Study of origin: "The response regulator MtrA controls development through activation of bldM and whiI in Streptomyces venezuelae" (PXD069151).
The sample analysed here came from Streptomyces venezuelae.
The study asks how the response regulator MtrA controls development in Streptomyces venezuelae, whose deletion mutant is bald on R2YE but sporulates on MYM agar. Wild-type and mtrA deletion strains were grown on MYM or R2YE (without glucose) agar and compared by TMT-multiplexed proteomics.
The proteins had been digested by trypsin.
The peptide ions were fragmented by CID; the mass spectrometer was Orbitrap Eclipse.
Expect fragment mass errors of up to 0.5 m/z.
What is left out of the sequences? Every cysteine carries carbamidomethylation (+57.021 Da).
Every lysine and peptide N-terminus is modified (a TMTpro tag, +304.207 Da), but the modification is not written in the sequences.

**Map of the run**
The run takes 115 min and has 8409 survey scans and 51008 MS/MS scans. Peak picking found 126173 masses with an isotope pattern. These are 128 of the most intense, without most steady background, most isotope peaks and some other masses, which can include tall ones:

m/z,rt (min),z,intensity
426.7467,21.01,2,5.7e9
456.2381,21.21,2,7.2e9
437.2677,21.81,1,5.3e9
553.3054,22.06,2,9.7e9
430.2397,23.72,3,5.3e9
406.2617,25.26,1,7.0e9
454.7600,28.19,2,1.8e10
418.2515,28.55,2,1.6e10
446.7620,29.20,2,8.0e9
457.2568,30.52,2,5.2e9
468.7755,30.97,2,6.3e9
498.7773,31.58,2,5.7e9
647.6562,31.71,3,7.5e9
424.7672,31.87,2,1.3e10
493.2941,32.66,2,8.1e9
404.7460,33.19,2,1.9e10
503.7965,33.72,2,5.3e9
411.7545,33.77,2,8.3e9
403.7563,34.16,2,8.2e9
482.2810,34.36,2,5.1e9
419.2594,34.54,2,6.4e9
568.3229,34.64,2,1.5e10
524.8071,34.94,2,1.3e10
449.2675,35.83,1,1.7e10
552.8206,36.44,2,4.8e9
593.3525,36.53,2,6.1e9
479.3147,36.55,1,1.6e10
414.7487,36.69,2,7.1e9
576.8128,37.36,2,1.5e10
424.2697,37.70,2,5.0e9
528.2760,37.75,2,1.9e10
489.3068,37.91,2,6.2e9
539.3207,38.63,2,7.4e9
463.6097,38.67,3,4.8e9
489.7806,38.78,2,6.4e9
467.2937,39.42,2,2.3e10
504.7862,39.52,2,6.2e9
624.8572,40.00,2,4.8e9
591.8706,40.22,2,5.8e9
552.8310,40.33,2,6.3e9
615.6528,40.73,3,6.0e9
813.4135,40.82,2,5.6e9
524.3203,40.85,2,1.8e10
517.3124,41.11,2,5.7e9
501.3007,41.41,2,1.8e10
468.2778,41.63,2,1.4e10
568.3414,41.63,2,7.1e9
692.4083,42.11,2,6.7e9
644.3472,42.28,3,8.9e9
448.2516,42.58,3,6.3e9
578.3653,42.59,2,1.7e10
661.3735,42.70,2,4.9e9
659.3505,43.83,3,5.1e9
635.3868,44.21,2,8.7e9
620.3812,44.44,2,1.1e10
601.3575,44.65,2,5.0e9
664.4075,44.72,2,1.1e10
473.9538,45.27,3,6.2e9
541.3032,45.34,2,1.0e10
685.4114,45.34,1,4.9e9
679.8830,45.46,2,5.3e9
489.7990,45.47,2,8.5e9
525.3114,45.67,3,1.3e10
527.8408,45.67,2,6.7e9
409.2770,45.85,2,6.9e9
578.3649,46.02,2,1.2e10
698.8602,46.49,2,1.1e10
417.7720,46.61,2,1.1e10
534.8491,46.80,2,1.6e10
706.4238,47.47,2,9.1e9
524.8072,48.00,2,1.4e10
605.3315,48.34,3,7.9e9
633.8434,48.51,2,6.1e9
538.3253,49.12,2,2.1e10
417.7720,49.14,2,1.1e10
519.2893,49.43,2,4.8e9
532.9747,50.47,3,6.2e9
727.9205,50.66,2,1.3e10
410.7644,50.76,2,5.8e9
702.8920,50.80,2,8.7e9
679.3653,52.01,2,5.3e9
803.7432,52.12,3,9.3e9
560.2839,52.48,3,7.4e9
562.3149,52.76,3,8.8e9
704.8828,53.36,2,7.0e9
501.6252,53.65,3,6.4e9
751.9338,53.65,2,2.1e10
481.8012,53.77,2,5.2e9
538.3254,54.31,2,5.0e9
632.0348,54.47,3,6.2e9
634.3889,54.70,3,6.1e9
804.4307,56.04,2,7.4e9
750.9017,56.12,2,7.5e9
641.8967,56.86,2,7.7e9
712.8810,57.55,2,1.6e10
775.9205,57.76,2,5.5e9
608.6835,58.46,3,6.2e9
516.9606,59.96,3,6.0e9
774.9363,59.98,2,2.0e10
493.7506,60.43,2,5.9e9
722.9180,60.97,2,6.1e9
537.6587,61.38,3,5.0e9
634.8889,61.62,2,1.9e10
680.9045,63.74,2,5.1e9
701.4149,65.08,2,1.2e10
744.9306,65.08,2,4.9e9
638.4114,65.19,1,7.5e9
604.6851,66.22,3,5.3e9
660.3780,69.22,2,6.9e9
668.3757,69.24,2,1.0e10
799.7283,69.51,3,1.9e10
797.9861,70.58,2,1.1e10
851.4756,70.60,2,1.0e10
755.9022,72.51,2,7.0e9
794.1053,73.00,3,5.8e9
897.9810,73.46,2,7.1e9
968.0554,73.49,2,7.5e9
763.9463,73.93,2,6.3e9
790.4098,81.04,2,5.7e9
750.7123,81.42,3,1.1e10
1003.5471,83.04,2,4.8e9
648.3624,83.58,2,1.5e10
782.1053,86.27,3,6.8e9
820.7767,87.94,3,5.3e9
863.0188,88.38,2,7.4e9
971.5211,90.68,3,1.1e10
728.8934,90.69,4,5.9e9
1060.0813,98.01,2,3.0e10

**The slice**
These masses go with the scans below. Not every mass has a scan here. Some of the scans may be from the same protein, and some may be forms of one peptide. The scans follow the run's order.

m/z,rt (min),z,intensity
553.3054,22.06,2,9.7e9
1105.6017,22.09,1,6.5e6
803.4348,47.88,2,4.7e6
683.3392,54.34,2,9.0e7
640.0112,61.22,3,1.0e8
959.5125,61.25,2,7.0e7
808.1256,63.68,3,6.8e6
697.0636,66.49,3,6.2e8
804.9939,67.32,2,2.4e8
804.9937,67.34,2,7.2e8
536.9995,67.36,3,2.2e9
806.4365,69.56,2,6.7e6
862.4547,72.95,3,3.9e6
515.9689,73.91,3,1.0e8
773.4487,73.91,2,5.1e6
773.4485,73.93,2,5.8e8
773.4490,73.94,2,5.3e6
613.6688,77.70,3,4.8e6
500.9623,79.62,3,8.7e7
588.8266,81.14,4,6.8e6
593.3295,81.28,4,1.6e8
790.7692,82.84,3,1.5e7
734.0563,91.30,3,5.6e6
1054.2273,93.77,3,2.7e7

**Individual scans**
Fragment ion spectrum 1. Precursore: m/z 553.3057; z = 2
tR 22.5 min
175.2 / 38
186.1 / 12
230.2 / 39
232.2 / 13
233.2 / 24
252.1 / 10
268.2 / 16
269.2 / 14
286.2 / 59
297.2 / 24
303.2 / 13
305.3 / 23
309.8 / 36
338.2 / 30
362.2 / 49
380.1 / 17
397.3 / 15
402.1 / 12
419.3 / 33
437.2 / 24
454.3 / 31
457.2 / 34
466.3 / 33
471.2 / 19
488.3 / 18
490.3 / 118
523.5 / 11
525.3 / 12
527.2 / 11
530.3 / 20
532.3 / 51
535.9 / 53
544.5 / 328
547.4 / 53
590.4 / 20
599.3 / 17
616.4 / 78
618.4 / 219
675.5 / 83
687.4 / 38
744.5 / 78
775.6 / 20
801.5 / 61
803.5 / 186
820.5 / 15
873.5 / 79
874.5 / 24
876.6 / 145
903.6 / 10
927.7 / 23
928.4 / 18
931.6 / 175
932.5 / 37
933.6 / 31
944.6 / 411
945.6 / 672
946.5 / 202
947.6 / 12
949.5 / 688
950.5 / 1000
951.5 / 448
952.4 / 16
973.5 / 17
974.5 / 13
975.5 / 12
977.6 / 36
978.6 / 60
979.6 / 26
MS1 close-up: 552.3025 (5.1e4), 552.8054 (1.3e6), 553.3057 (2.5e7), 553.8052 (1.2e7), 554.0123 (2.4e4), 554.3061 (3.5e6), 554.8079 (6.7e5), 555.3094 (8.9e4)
Possible sequences:
- GGAGAGQQR (prob. 0.99)
Fragment matches:
y1+ 175.2
y2-NH3+ 286.2
y2+ 303.2
b1+ 362.2
b2+ 419.3
b3+ 490.3
precursor-H2O++ 544.5
b4+ 547.4
y6+ 616.4
b5+ 618.4
b6+ 675.5
y7+ 687.4
y8+ 744.5
b7+ 803.5
b8+ 931.6
b8+ isotope 932.5

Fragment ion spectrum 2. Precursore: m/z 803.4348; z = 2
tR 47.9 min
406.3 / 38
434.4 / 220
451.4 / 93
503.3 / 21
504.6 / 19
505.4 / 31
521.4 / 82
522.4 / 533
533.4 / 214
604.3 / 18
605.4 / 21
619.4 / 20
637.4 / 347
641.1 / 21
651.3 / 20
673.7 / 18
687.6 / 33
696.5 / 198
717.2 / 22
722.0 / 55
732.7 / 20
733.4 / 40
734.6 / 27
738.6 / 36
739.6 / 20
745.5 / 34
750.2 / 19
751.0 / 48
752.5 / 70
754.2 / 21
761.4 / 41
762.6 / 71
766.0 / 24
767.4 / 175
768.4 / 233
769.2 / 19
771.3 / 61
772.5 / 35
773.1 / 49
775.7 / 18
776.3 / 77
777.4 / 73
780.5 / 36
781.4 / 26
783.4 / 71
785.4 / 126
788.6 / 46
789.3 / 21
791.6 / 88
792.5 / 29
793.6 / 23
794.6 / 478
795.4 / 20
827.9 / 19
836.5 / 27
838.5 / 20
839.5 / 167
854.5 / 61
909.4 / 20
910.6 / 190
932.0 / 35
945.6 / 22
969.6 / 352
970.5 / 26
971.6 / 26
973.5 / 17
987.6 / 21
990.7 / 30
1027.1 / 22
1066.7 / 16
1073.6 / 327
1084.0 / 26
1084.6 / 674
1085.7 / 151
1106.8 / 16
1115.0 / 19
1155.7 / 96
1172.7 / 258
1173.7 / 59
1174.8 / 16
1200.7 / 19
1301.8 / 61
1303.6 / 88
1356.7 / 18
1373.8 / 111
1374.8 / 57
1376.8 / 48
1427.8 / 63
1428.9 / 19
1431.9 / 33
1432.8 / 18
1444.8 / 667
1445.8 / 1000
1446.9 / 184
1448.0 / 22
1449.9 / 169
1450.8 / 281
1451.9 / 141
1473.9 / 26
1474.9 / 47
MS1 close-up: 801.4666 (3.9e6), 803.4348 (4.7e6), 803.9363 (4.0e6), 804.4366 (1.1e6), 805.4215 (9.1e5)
Possible sequences:
- EVYASDDAK (prob. 0.99)
Fragment matches:
a1+ 406.3
b1+ or y1-NH3+ 434.4
y1+ 451.4
y2+ 522.4
b2+ 533.4
y3-H2O+ 619.4
y3+ 637.4
b3+ 696.5
y4+ 752.5
b4+ 767.4
precursor-H2O++ 794.6
b5-H2O+ 836.5
y5+ 839.5
b5+ 854.5
y6+ 910.6
b6+ 969.6
b6+ isotope 970.5
y7+ 1073.6
b7+ 1084.6
b7+ isotope 1085.7
b8+ or y8-NH3+ 1155.7
y8+ 1172.7
y8+ isotope 1173.7

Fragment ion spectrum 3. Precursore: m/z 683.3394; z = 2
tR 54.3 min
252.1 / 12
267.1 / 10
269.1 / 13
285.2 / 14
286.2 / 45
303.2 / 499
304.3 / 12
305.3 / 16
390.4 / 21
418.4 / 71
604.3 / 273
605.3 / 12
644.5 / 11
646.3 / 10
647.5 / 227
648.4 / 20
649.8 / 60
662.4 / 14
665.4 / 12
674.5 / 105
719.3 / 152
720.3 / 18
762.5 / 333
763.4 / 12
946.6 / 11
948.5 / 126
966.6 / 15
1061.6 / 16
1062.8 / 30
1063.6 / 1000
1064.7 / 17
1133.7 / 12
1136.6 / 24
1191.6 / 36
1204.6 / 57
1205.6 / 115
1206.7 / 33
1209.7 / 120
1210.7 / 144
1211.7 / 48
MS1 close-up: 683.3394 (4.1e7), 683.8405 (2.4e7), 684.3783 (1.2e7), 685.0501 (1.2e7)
Possible sequences:
- LGGDDWDQR (prob. 0.99)
Fragment matches:
y2-NH3+ 286.2
y2+ 303.2
a1+ 390.4
y4+ 604.3
y4+ isotope 605.3
b4+ 647.5
b4+ isotope 648.4
precursor-H2O++ 674.5
y5+ 719.3
y5+ isotope 720.3
b5+ 762.5
b5+ isotope 763.4
b6+ or y8+ 948.5
b7+ 1063.6
b7+ isotope 1064.7
b8+ 1191.6

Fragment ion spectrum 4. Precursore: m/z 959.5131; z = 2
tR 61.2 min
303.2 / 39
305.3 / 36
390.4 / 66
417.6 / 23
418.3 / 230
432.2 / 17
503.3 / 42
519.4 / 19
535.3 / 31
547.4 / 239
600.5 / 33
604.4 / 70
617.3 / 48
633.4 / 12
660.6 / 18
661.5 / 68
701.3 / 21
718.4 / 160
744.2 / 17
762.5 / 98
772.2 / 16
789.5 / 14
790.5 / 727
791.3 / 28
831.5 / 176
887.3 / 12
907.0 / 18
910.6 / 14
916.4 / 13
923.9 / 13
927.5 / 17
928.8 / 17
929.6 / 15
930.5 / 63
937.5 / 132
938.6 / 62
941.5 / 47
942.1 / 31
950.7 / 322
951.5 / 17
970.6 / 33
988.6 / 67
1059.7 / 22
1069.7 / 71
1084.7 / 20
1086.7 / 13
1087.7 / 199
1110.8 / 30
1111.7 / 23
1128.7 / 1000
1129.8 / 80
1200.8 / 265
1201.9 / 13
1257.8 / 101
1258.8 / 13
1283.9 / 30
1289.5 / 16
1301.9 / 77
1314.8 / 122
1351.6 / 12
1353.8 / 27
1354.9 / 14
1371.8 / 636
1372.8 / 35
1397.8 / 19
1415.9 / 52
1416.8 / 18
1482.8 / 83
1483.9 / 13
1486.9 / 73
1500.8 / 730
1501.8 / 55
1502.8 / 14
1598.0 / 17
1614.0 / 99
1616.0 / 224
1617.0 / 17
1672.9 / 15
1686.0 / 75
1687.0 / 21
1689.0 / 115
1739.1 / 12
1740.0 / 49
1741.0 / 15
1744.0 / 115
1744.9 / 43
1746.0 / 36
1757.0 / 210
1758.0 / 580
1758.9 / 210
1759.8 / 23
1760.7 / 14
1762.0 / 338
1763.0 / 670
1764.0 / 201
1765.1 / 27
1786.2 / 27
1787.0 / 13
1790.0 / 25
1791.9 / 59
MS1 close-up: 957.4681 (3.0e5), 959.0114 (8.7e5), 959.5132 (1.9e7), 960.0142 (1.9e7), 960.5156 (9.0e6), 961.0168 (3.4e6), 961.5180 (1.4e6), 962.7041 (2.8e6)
Possible sequences:
- LEGGEPTVITNAEGAR (prob. 0.99)
Fragment matches:
y3+ 303.2
a1+ 390.4
b1+ 418.3
y5+ 503.3
b2+ 547.4
b3+ 604.4
y6+ 617.3
b4+ 661.5
y7-NH3+ 701.3
y7+ 718.4
a5+ 762.5
b5+ 790.5
y8+ 831.5
y9+ 930.5
precursor-H2O++ 950.7
b7-H2O+ 970.6
b7+ 988.6
a8+ 1059.7
b8-H2O+ 1069.7
b8+ 1087.7
y11-H2O+ 1110.8
y11+ 1128.7
y11+ isotope 1129.8
b9+ 1200.8
b9+ isotope 1201.9
y12+ 1257.8
y12+ isotope 1258.8
b10-H2O+ 1283.9
b10+ 1301.9
y13+ 1314.8
y14-H2O+ 1353.8
y14+ 1371.8
y14+ isotope 1372.8
b11+ 1415.9
b11+ isotope 1416.8
y15-H2O+ 1482.8
b12+ 1486.9
y15+ 1500.8
y15+ isotope 1501.8
b13+ 1616.0
b13+ isotope 1617.0
b14+ 1672.9
b15+ 1744.0
b15+ isotope 1744.9

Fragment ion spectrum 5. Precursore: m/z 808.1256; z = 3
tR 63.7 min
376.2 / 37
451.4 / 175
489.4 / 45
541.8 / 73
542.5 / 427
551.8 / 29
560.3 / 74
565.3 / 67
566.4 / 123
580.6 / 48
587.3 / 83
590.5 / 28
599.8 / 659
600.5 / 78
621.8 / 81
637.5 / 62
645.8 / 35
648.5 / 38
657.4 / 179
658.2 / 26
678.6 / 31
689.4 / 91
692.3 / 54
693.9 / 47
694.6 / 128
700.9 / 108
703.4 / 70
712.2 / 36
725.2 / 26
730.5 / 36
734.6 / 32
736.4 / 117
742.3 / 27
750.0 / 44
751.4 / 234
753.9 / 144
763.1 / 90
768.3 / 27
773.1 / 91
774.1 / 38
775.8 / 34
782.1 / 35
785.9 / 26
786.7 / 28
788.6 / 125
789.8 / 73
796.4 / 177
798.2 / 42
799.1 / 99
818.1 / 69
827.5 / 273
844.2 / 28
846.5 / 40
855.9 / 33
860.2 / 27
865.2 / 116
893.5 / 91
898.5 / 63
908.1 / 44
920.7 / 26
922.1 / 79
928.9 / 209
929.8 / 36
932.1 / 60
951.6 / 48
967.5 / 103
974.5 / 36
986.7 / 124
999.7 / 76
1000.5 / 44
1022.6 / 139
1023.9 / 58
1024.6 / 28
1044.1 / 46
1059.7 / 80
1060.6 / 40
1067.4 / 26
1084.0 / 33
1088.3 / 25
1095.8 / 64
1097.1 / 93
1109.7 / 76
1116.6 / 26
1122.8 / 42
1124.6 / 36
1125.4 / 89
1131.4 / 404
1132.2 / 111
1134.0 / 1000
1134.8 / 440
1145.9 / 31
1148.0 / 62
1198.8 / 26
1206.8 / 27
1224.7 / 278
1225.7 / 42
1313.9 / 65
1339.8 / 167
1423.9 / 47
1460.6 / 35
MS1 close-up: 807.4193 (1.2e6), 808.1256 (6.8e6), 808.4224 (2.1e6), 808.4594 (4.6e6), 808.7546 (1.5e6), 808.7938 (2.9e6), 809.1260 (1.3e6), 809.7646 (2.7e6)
Possible sequences:
- ALAEVYASDDAKEK (prob. 0.99)
Fragment matches:
y1+ 451.4
b2+ 489.4
y4++ or b3-H2O+ 542.5
y2+ 580.6
y5++ 599.8
y11+++ 621.8
y6++ 657.4
b4+ 689.4
y7++ 700.9
y8++ 736.4
b5+ 788.6
y9++ 818.1
b12++ 922.1
y11++ 932.1
b6+ 951.6
y12++ 967.5
b13++ 986.7
b7+ 1022.6
b8+ 1109.7
y5+ 1198.8
b9-H2O+ 1206.8
b9+ 1224.7
b9+ isotope 1225.7
y6+ 1313.9
b10+ 1339.8

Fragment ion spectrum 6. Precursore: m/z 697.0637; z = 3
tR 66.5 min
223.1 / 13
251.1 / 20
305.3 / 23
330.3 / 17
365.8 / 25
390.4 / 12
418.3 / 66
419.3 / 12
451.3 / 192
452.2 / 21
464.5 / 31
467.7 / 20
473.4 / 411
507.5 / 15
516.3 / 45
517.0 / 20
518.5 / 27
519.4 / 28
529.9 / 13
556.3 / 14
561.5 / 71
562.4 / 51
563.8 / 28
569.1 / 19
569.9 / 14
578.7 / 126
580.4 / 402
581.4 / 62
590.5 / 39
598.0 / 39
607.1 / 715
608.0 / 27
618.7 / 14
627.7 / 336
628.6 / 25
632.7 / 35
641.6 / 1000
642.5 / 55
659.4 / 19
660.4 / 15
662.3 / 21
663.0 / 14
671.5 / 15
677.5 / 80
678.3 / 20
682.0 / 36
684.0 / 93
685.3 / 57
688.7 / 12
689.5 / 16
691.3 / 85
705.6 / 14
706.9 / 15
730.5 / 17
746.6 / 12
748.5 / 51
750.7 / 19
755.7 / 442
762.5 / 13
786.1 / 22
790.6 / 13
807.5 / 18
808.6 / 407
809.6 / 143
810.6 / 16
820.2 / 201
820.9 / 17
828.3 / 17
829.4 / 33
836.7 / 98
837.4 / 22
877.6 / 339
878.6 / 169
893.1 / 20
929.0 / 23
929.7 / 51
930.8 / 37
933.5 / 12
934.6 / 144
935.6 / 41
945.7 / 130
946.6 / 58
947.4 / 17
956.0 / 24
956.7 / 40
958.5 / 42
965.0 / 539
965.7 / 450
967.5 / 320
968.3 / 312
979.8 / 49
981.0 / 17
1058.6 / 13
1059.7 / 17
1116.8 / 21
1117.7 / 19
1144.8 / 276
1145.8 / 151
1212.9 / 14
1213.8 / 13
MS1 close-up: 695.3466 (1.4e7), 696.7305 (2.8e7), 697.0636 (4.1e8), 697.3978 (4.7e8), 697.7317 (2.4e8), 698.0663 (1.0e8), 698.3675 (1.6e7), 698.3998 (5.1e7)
Possible sequences:
- ITASAEGPLHLDEK (prob. 0.99)
Fragment matches:
b1+ 418.3
b1+ isotope 419.3
y1+ 451.3
y1+ isotope 452.2
y5++ 473.4
b8++ 516.3
b2+ 519.4
y7++ 578.7
y2+ 580.4
y2+ isotope 581.4
b3+ 590.5
y8-H2O++ 598.0
y8++ 607.1
b10++ 641.6
precursor-H2O+++ 691.3
b5+ 748.5
b12++ 755.7
y12++ 786.1
y4+ 808.6
y4+ isotope 809.6
b13++ 820.2
y13++ 836.7
b6+ 877.6
b6+ isotope 878.6
b7+ 934.6
b7+ isotope 935.6
y5+ 945.7
y5+ isotope 946.6
b9+ 1144.8
b9+ isotope 1145.8

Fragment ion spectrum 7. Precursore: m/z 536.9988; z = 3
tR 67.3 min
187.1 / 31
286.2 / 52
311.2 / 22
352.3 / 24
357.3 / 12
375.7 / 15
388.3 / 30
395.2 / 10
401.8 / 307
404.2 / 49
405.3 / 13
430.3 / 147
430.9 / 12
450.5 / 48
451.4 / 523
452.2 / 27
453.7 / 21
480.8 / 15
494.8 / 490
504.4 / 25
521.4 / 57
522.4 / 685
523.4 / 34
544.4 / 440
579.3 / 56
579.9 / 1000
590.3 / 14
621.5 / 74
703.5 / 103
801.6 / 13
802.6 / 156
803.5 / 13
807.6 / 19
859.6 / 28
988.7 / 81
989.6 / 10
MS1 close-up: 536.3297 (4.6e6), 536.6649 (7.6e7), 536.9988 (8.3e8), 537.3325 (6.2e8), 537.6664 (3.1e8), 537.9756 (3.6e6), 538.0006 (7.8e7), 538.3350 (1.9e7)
Possible sequences:
- GEVLVGEVAK (prob. 0.99)
Fragment matches:
y3++ 311.2
b4++ 352.3
b5++ 401.8
y5++ 404.2
b6++ 430.3
y1+ 451.4
y1+ isotope 452.2
y6++ 453.7
b7++ 494.8
y2-H2O+ 504.4
y2+ 522.4
y2+ isotope 523.4
b8++ 544.4
b9++ 579.9
y3+ 621.5
b4+ 703.5
b5+ 802.6
b5+ isotope 803.5
y5+ 807.6
b6+ 859.6
b7+ 988.7
b7+ isotope 989.6

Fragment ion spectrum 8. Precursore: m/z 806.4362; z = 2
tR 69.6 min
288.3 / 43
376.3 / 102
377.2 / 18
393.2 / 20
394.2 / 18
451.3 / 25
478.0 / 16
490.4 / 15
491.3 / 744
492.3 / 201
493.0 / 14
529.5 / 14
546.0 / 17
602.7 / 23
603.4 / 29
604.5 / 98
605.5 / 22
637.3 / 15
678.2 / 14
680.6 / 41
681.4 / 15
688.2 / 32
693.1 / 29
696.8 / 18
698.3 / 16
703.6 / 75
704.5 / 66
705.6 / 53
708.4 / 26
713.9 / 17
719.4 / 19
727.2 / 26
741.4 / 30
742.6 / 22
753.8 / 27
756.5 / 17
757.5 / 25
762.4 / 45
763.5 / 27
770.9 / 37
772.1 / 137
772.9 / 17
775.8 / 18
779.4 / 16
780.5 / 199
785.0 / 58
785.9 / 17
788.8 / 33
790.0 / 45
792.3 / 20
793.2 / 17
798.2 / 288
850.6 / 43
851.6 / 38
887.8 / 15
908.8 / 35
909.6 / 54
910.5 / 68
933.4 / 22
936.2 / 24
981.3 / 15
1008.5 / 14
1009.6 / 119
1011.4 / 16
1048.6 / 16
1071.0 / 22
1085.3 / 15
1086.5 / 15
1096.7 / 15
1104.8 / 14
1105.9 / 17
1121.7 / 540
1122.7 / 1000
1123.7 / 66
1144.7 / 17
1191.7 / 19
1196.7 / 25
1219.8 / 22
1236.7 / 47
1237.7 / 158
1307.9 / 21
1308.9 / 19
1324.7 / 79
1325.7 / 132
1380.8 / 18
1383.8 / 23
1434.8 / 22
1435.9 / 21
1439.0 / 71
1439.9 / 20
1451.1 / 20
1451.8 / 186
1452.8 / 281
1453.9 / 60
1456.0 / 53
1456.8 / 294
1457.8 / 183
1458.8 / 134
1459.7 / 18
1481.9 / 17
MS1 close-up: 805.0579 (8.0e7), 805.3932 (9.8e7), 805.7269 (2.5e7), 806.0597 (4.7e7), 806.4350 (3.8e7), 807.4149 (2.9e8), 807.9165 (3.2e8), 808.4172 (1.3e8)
Possible sequences:
- ADLVFGSNSELR (prob. 0.99)
Fragment matches:
y2+ 288.3
b1+ 376.3
b1+ isotope 377.2
b2+ 491.3
b2+ isotope 492.3
b3+ 604.5
b3+ isotope 605.5
b4+ 703.6
y7+ 762.4
y7+ isotope 763.5
b5+ 850.6
y8+ 909.6
y10+ 1121.7
y11+ 1236.7
b10+ 1324.7

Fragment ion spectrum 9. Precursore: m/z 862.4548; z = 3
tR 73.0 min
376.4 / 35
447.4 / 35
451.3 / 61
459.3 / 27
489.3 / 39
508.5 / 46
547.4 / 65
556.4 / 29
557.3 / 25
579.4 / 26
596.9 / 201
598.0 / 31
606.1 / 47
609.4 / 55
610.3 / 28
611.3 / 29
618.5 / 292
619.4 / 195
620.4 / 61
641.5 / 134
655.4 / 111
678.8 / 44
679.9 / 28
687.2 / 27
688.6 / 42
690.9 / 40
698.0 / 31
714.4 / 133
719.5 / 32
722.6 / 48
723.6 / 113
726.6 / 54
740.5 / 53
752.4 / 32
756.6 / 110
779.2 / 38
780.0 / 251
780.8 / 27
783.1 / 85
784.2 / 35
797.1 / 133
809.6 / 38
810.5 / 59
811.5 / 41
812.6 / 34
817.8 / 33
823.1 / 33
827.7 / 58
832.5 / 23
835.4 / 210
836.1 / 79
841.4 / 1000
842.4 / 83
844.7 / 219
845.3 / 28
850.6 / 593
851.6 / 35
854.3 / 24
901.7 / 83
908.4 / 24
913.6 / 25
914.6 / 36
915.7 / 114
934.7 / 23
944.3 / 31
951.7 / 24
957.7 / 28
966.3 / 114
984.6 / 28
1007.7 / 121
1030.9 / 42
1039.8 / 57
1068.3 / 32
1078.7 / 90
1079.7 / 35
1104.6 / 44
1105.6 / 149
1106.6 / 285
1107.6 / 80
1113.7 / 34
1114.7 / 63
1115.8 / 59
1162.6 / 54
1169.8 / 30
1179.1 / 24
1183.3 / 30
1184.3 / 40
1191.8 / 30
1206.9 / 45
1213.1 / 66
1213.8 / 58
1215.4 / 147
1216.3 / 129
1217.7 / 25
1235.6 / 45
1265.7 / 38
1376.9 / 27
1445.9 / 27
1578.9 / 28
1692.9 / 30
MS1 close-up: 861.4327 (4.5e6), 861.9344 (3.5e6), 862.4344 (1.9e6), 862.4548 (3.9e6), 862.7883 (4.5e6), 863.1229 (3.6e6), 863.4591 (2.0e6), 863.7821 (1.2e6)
Possible sequences:
- AM[Oxidation]NDEETVALIAGGHTFGK (prob. 0.99)
Fragment matches:
b1+ 376.4
y1+ 451.3
y2+ 508.5
a3+ 609.4
b9++ 641.5
y3+ 655.4
b4+ 752.4
y4+ 756.6
b15++ 915.7
b16++ or y16-H2O++ 966.3
y7+ 1007.7
b18++ 1068.3
y8+ 1078.7
y8+ isotope 1079.7
y18++ 1105.6
y9+ 1191.8
b12+ 1578.9
b14+ 1692.9

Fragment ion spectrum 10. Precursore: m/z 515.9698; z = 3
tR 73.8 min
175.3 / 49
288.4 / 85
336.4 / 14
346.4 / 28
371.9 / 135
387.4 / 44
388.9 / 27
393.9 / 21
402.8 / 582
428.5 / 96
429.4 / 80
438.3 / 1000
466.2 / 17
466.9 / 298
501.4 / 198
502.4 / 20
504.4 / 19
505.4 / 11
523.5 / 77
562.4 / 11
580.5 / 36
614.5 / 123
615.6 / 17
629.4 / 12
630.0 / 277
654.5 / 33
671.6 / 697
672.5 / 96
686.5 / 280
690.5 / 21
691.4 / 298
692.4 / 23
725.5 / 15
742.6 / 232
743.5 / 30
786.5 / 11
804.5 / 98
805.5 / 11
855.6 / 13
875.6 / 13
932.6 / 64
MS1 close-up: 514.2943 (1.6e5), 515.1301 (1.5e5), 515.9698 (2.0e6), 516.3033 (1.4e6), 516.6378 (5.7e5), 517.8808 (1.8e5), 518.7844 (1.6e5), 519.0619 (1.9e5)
Possible sequences:
- EAGEIAGLNVLR (prob. 0.99)
Fragment matches:
y1+ 175.3
y2+ 288.4
b4++ 346.4
y7++ 371.9
y3+ 387.4
b5++ 402.8
y8++ 428.5
b6++ 438.3
b7++ 466.9
y4+ 501.4
y4+ isotope 502.4
b8++ 523.5
b3+ 562.4
b9++ 580.5
y5+ 614.5
y5+ isotope 615.6
b10++ 630.0
y6-NH3+ 654.5
y6+ 671.6
y6+ isotope 672.5
b11++ 686.5
b4+ 691.4
b4+ isotope 692.4
y7+ 742.6
y7+ isotope 743.5
b5+ 804.5
b5+ isotope 805.5
y8+ 855.6
b6+ 875.6
b7+ 932.6

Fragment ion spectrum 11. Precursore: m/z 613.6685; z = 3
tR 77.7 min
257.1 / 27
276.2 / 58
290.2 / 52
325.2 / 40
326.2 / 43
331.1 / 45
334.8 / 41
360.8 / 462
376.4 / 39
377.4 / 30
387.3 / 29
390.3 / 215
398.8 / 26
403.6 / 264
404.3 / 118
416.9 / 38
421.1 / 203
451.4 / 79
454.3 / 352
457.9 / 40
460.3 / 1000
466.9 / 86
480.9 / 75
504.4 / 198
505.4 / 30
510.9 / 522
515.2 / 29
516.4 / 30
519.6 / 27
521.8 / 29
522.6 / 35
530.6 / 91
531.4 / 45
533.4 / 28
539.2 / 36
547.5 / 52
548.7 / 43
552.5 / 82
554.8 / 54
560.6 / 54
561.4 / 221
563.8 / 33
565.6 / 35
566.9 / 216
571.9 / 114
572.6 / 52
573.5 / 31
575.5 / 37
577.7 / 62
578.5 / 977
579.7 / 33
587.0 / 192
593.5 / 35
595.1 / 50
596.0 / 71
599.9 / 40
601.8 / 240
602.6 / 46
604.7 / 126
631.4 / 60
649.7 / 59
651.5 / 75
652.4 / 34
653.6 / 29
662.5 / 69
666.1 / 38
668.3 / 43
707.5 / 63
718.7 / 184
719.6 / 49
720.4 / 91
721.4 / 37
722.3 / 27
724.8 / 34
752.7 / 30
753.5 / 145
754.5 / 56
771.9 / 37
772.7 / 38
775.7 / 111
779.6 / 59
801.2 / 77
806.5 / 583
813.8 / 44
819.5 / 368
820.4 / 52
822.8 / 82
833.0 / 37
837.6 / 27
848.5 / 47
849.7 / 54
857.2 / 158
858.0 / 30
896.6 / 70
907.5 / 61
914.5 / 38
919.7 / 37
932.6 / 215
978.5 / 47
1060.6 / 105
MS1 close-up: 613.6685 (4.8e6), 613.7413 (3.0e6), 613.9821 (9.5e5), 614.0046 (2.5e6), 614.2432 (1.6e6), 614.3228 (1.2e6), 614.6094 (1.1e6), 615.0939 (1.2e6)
Possible sequences:
- AQFQQLTSDLLDR (prob. 0.99)
Fragment matches:
y2+ 290.2
b1+ 376.4
b4++ 390.3
y8++ 466.9
b2+ 504.4
b2+ isotope 505.4
b6++ 510.9
y4+ 516.4
b7-H2O++ 552.5
b7++ 561.4
y5+ 631.4
b3+ 651.5
b3+ isotope 652.4
b11++ 775.7
b4+ 779.6
y7+ 819.5
y7+ isotope 820.4
b5+ 907.5
y8+ 932.6
y9+ 1060.6

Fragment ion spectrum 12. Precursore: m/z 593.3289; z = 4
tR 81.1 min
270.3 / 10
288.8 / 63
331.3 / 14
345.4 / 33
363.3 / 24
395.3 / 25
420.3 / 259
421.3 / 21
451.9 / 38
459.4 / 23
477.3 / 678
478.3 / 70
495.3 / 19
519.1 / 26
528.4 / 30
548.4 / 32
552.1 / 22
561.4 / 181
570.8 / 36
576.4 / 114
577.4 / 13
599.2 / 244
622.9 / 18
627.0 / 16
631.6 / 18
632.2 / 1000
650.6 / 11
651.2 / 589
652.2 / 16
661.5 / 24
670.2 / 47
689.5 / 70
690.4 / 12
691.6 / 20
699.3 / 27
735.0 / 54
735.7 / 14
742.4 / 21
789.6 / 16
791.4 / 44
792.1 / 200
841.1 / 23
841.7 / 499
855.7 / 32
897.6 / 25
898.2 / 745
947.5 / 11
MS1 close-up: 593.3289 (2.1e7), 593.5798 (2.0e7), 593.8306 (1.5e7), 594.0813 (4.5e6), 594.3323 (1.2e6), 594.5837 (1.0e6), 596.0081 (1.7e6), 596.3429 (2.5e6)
Possible sequences:
- DAGIQLSEIDHVVLVGGSTR (prob. 0.99)
Fragment matches:
y6++ 288.8
y3+ 363.3
y4+ or b1+ 420.3
y5-H2O+ 459.4
y5+ 477.3
y5+ isotope 478.3
b3+ 548.4
y11-H2O++ 561.4
y6+ 576.4
y6+ isotope 577.4
y19+++ 651.2
b4+ 661.5
y7+ 689.5
y7+ isotope 690.4
y14++ 735.0
b11++ 742.4
y15++ 791.4
b13++ 841.7
y16++ 855.7
b14++ 898.2

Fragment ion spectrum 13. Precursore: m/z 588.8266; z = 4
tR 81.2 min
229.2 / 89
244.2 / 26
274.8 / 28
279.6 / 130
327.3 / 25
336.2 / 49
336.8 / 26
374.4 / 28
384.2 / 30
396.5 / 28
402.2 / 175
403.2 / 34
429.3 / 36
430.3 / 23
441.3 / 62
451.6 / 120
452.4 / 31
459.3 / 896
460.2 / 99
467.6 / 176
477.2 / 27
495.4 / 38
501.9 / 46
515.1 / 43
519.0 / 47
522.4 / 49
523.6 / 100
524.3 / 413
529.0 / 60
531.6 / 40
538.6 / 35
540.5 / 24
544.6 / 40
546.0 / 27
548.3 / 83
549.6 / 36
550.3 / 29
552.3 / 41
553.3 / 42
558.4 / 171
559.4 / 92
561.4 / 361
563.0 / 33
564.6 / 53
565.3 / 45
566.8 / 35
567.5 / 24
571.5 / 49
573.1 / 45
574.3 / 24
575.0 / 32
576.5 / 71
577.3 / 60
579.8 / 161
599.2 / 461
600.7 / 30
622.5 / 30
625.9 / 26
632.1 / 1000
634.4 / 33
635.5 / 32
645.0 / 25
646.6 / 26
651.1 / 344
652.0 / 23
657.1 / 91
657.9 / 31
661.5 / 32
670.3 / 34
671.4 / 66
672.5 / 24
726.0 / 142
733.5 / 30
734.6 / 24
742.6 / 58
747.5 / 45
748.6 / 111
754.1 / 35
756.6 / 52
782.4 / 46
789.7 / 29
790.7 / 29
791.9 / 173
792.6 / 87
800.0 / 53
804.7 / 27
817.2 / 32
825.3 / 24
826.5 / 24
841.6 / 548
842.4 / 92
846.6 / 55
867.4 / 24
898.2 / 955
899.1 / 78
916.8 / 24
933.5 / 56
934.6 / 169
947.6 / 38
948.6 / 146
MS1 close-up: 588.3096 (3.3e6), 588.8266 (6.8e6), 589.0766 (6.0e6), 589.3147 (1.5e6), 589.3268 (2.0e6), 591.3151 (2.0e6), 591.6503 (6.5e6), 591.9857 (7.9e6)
Possible sequences:
- DAGIQLSEIDHVVLVGGS[Dehydrated]TR (prob. 0.45)
- DAGIQLSEIDHVVLVGGST[Dehydrated]R (prob. 0.40)
Fragment matches (top candidate):
y6++ 279.6
y4+ 402.2
y4+ isotope 403.2
y5+ 459.3
y5+ isotope 460.2
b3+ 548.3
y6+ 558.4
y11++ 561.4
b4+ 661.5
y7+ 671.4
y7+ isotope 672.5
y14++ 726.0
b12++ 791.9
b13++ 841.6
b14++ 898.2

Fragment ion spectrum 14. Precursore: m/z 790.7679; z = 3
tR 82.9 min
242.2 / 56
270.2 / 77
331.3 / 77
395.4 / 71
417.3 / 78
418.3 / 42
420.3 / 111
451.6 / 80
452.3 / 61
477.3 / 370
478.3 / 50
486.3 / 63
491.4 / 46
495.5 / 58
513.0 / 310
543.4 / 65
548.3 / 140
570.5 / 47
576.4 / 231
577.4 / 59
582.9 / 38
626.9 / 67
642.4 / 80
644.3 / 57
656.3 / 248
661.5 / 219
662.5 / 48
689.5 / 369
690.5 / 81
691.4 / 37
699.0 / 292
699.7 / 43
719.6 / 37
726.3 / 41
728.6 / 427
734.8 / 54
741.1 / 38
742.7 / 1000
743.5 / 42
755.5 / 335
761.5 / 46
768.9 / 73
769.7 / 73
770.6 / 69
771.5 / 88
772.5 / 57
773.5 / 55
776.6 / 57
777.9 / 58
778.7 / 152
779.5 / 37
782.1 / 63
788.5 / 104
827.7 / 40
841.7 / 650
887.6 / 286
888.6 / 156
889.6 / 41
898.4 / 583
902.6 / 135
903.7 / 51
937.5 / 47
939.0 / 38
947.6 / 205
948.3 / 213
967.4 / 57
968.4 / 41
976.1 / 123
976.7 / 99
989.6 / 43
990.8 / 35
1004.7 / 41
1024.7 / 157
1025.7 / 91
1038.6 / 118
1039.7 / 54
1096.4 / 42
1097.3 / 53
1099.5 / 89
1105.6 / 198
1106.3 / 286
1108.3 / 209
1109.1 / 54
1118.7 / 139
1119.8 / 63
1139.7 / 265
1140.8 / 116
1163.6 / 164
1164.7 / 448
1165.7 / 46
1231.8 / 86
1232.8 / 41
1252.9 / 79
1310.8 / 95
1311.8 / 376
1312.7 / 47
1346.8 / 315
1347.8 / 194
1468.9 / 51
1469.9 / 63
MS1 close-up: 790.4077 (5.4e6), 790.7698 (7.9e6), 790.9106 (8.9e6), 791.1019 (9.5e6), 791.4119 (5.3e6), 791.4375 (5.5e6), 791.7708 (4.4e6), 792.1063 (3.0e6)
Same neutral mass as scan 12, at another charge, but 2 min later. Shared peaks include scan 12's b3+, b4+, b11++, b13++, b14++, y5+, y6+ and y7+.
Possible sequences:
- DAGIQLSEIDHVVLVGGSTR (prob. 0.99)
Fragment matches:
y4+ or b1+ 420.3
y5+ 477.3
y5+ isotope 478.3
b2+ 491.4
y10++ 513.0
b3+ 548.3
y11++ 570.5
y6+ 576.4
y6+ isotope 577.4
y12++ 626.9
b4+ 661.5
b4+ isotope 662.5
y7+ 689.5
y7+ isotope 690.5
b11++ 742.7
a5+ 761.5
b5-H2O+ or y8-NH3+ 771.5
y8+ 788.5
b13++ 841.7
y9+ 887.6
y9+ isotope 888.6
b14++ 898.4
b6+ 902.6
b6+ isotope 903.7
b15++ 947.6
y19++ or b16++ 976.1
b7+ 989.6
b17++ 1004.7
y10+ 1024.7
y10+ isotope 1025.7
b8+ 1118.7
b8+ isotope 1119.8
y11+ 1139.7
y11+ isotope 1140.8
b9+ 1231.8
b9+ isotope 1232.8
y12+ 1252.9
b10+ 1346.8
b10+ isotope 1347.8
y14+ 1468.9

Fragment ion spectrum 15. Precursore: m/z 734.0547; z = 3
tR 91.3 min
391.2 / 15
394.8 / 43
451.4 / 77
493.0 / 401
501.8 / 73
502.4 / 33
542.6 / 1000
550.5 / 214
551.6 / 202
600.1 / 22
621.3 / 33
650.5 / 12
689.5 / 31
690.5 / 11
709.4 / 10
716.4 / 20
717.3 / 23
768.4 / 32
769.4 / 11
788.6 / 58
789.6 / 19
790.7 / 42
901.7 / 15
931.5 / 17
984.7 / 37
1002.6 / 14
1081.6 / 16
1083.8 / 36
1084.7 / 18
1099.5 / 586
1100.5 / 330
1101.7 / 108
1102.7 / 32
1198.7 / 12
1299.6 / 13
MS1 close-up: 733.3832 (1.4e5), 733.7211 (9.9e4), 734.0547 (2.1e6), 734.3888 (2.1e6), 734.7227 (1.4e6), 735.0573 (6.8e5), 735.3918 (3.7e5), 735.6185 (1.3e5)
Possible sequences:
- VVDAVITVPAYFN[Deamidated]DSER (prob. 0.95)
Fragment matches:
y3+ 391.2
b5++ 394.8
b6++ 451.4
y8++ 501.8
b8-H2O++ 542.6
y9++ 550.5
y5+ 621.3
b4+ 689.5
b4+ isotope 690.5
b11++ 717.3
y6+ 768.4
y6+ isotope 769.4
b5+ 788.6
b5+ isotope 789.6
b12++ 790.7
b6+ 901.7
b7-H2O+ 984.7
b8-H2O+ 1083.8
b8-H2O+ isotope 1084.7
y9+ 1099.5
y9+ isotope 1100.5
y11+ 1299.6

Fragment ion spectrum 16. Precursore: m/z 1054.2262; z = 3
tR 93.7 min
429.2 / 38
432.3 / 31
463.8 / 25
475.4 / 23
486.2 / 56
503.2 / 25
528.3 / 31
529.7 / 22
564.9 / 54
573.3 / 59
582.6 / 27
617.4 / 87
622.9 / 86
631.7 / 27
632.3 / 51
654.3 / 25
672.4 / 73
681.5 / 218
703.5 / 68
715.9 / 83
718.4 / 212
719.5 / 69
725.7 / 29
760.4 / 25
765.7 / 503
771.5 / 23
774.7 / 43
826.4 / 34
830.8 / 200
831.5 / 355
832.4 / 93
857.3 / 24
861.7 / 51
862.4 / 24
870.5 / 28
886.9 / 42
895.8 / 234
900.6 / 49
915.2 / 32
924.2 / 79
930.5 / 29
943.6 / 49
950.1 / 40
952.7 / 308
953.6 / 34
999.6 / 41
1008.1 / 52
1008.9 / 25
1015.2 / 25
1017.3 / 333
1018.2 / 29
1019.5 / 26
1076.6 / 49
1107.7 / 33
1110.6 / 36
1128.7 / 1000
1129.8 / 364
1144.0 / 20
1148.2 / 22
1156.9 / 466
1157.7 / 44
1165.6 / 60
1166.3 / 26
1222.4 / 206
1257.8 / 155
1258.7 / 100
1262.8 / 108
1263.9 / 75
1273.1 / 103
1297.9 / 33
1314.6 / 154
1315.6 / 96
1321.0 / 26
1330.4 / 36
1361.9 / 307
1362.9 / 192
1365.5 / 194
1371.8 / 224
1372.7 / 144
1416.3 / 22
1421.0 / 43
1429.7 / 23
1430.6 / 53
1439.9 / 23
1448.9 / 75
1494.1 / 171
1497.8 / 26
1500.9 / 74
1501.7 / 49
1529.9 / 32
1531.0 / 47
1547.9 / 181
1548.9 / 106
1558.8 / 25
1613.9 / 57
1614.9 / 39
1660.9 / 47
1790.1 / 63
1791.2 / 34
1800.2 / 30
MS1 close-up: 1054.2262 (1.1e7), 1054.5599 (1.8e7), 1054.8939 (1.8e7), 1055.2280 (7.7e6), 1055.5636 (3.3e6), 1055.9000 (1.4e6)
Relative to scan 4, the neutral mass is about 1242.65 Da heavier. Shared peaks include scan 4's y7+, y8+, y9+, y11+, y12+, y13+, y14+ and y15+. Shifted by that mass: that scan's b2+ to 1790.1 (b15+ here).
Possible sequences:
- GIDLGTTNSVVSVLEGGEPTVITNAEGAR (prob. 0.99)
Fragment matches:
y4+ 432.3
b2+ 475.4
y11++ 564.9
y6+ 617.4
b11++ 681.5
b4+ 703.5
y7+ 718.4
y7+ isotope 719.5
b5+ 760.4
b14++ 830.8
y8+ 831.5
y8+ isotope 832.4
y17++ 857.3
b6+ 861.7
b15++ 895.8
y18++ 900.6
b16++ 924.2
y9+ 930.5
y19++ 950.1
b17++ 952.7
y20++ 999.6
b18++ 1017.3
b8+ 1076.6
y11+ 1128.7
y11+ isotope 1129.8
b21-H2O++ 1156.9
b22++ 1222.4
y12+ 1257.8
y12+ isotope 1258.7
b10+ 1262.8
b23++ 1273.1
y13+ 1314.6
y13+ isotope 1315.6
b11+ 1361.9
b11+ isotope 1362.9
b25++ 1365.5
y14+ 1371.8
y14+ isotope 1372.7
b12+ 1448.9
b28++ 1494.1
y15+ 1500.9
y15+ isotope 1501.7
b13-H2O+ 1529.9
b13+ 1547.9
b13+ isotope 1548.9
y16+ 1613.9
y16+ isotope 1614.9
b15+ 1790.1
b15+ isotope 1791.2

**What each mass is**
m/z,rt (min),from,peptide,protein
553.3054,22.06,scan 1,GGAGAGQQR,katG
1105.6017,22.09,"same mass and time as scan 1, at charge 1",GGAGAGQQR,katG
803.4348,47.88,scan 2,EVYASDDAK,katG
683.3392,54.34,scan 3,LGGDDWDQR,dnaK
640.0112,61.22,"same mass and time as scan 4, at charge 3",LEGGEPTVITNAEGAR,dnaK
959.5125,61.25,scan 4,LEGGEPTVITNAEGAR,dnaK
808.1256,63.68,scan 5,ALAEVYASDDAKEK,katG
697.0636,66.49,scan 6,ITASAEGPLHLDEK,dnaK
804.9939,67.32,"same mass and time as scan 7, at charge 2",GEVLVGEVAK,dnaK
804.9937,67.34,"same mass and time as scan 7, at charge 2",GEVLVGEVAK,dnaK
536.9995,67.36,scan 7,GEVLVGEVAK,dnaK
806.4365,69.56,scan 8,ADLVFGSNSELR,katG
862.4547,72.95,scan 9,AM[Oxidation]NDEETVALIAGGHTFGK,katG
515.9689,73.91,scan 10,EAGEIAGLNVLR,dnaK
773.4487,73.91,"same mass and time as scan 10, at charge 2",EAGEIAGLNVLR,dnaK
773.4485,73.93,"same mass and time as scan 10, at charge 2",EAGEIAGLNVLR,dnaK
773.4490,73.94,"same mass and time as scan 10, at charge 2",EAGEIAGLNVLR,dnaK
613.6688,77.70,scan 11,AQFQQLTSDLLDR,dnaK
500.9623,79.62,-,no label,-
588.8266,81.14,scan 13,DAGIQLSEIDHVVLVGGS[Dehydrated]TR (site uncertain),a variant or close relative of dnaK
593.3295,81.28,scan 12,DAGIQLSEIDHVVLVGGSTR,a variant or close relative of dnaK
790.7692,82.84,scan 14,DAGIQLSEIDHVVLVGGSTR,a variant or close relative of dnaK
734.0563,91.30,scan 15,VVDAVITVPAYFN[Deamidated]DSER,dnaK
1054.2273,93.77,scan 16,GIDLGTTNSVVSVLEGGEPTVITNAEGAR,dnaK

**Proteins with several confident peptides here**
- Scans 1, 2, 5, 8 and 9: 5 peptides of Catalase-peroxidase (katG, A0A5P2B4H7). These scans cover residues 120-128, 257-275 and 695-720 of its 741 residues.
- Scans 3, 4, 6, 7, 10, 11, 12, 13, 14, 15 and 16: 9 peptides of Chaperone protein DnaK (dnaK, A0A5P2ATA7) or of its close relatives.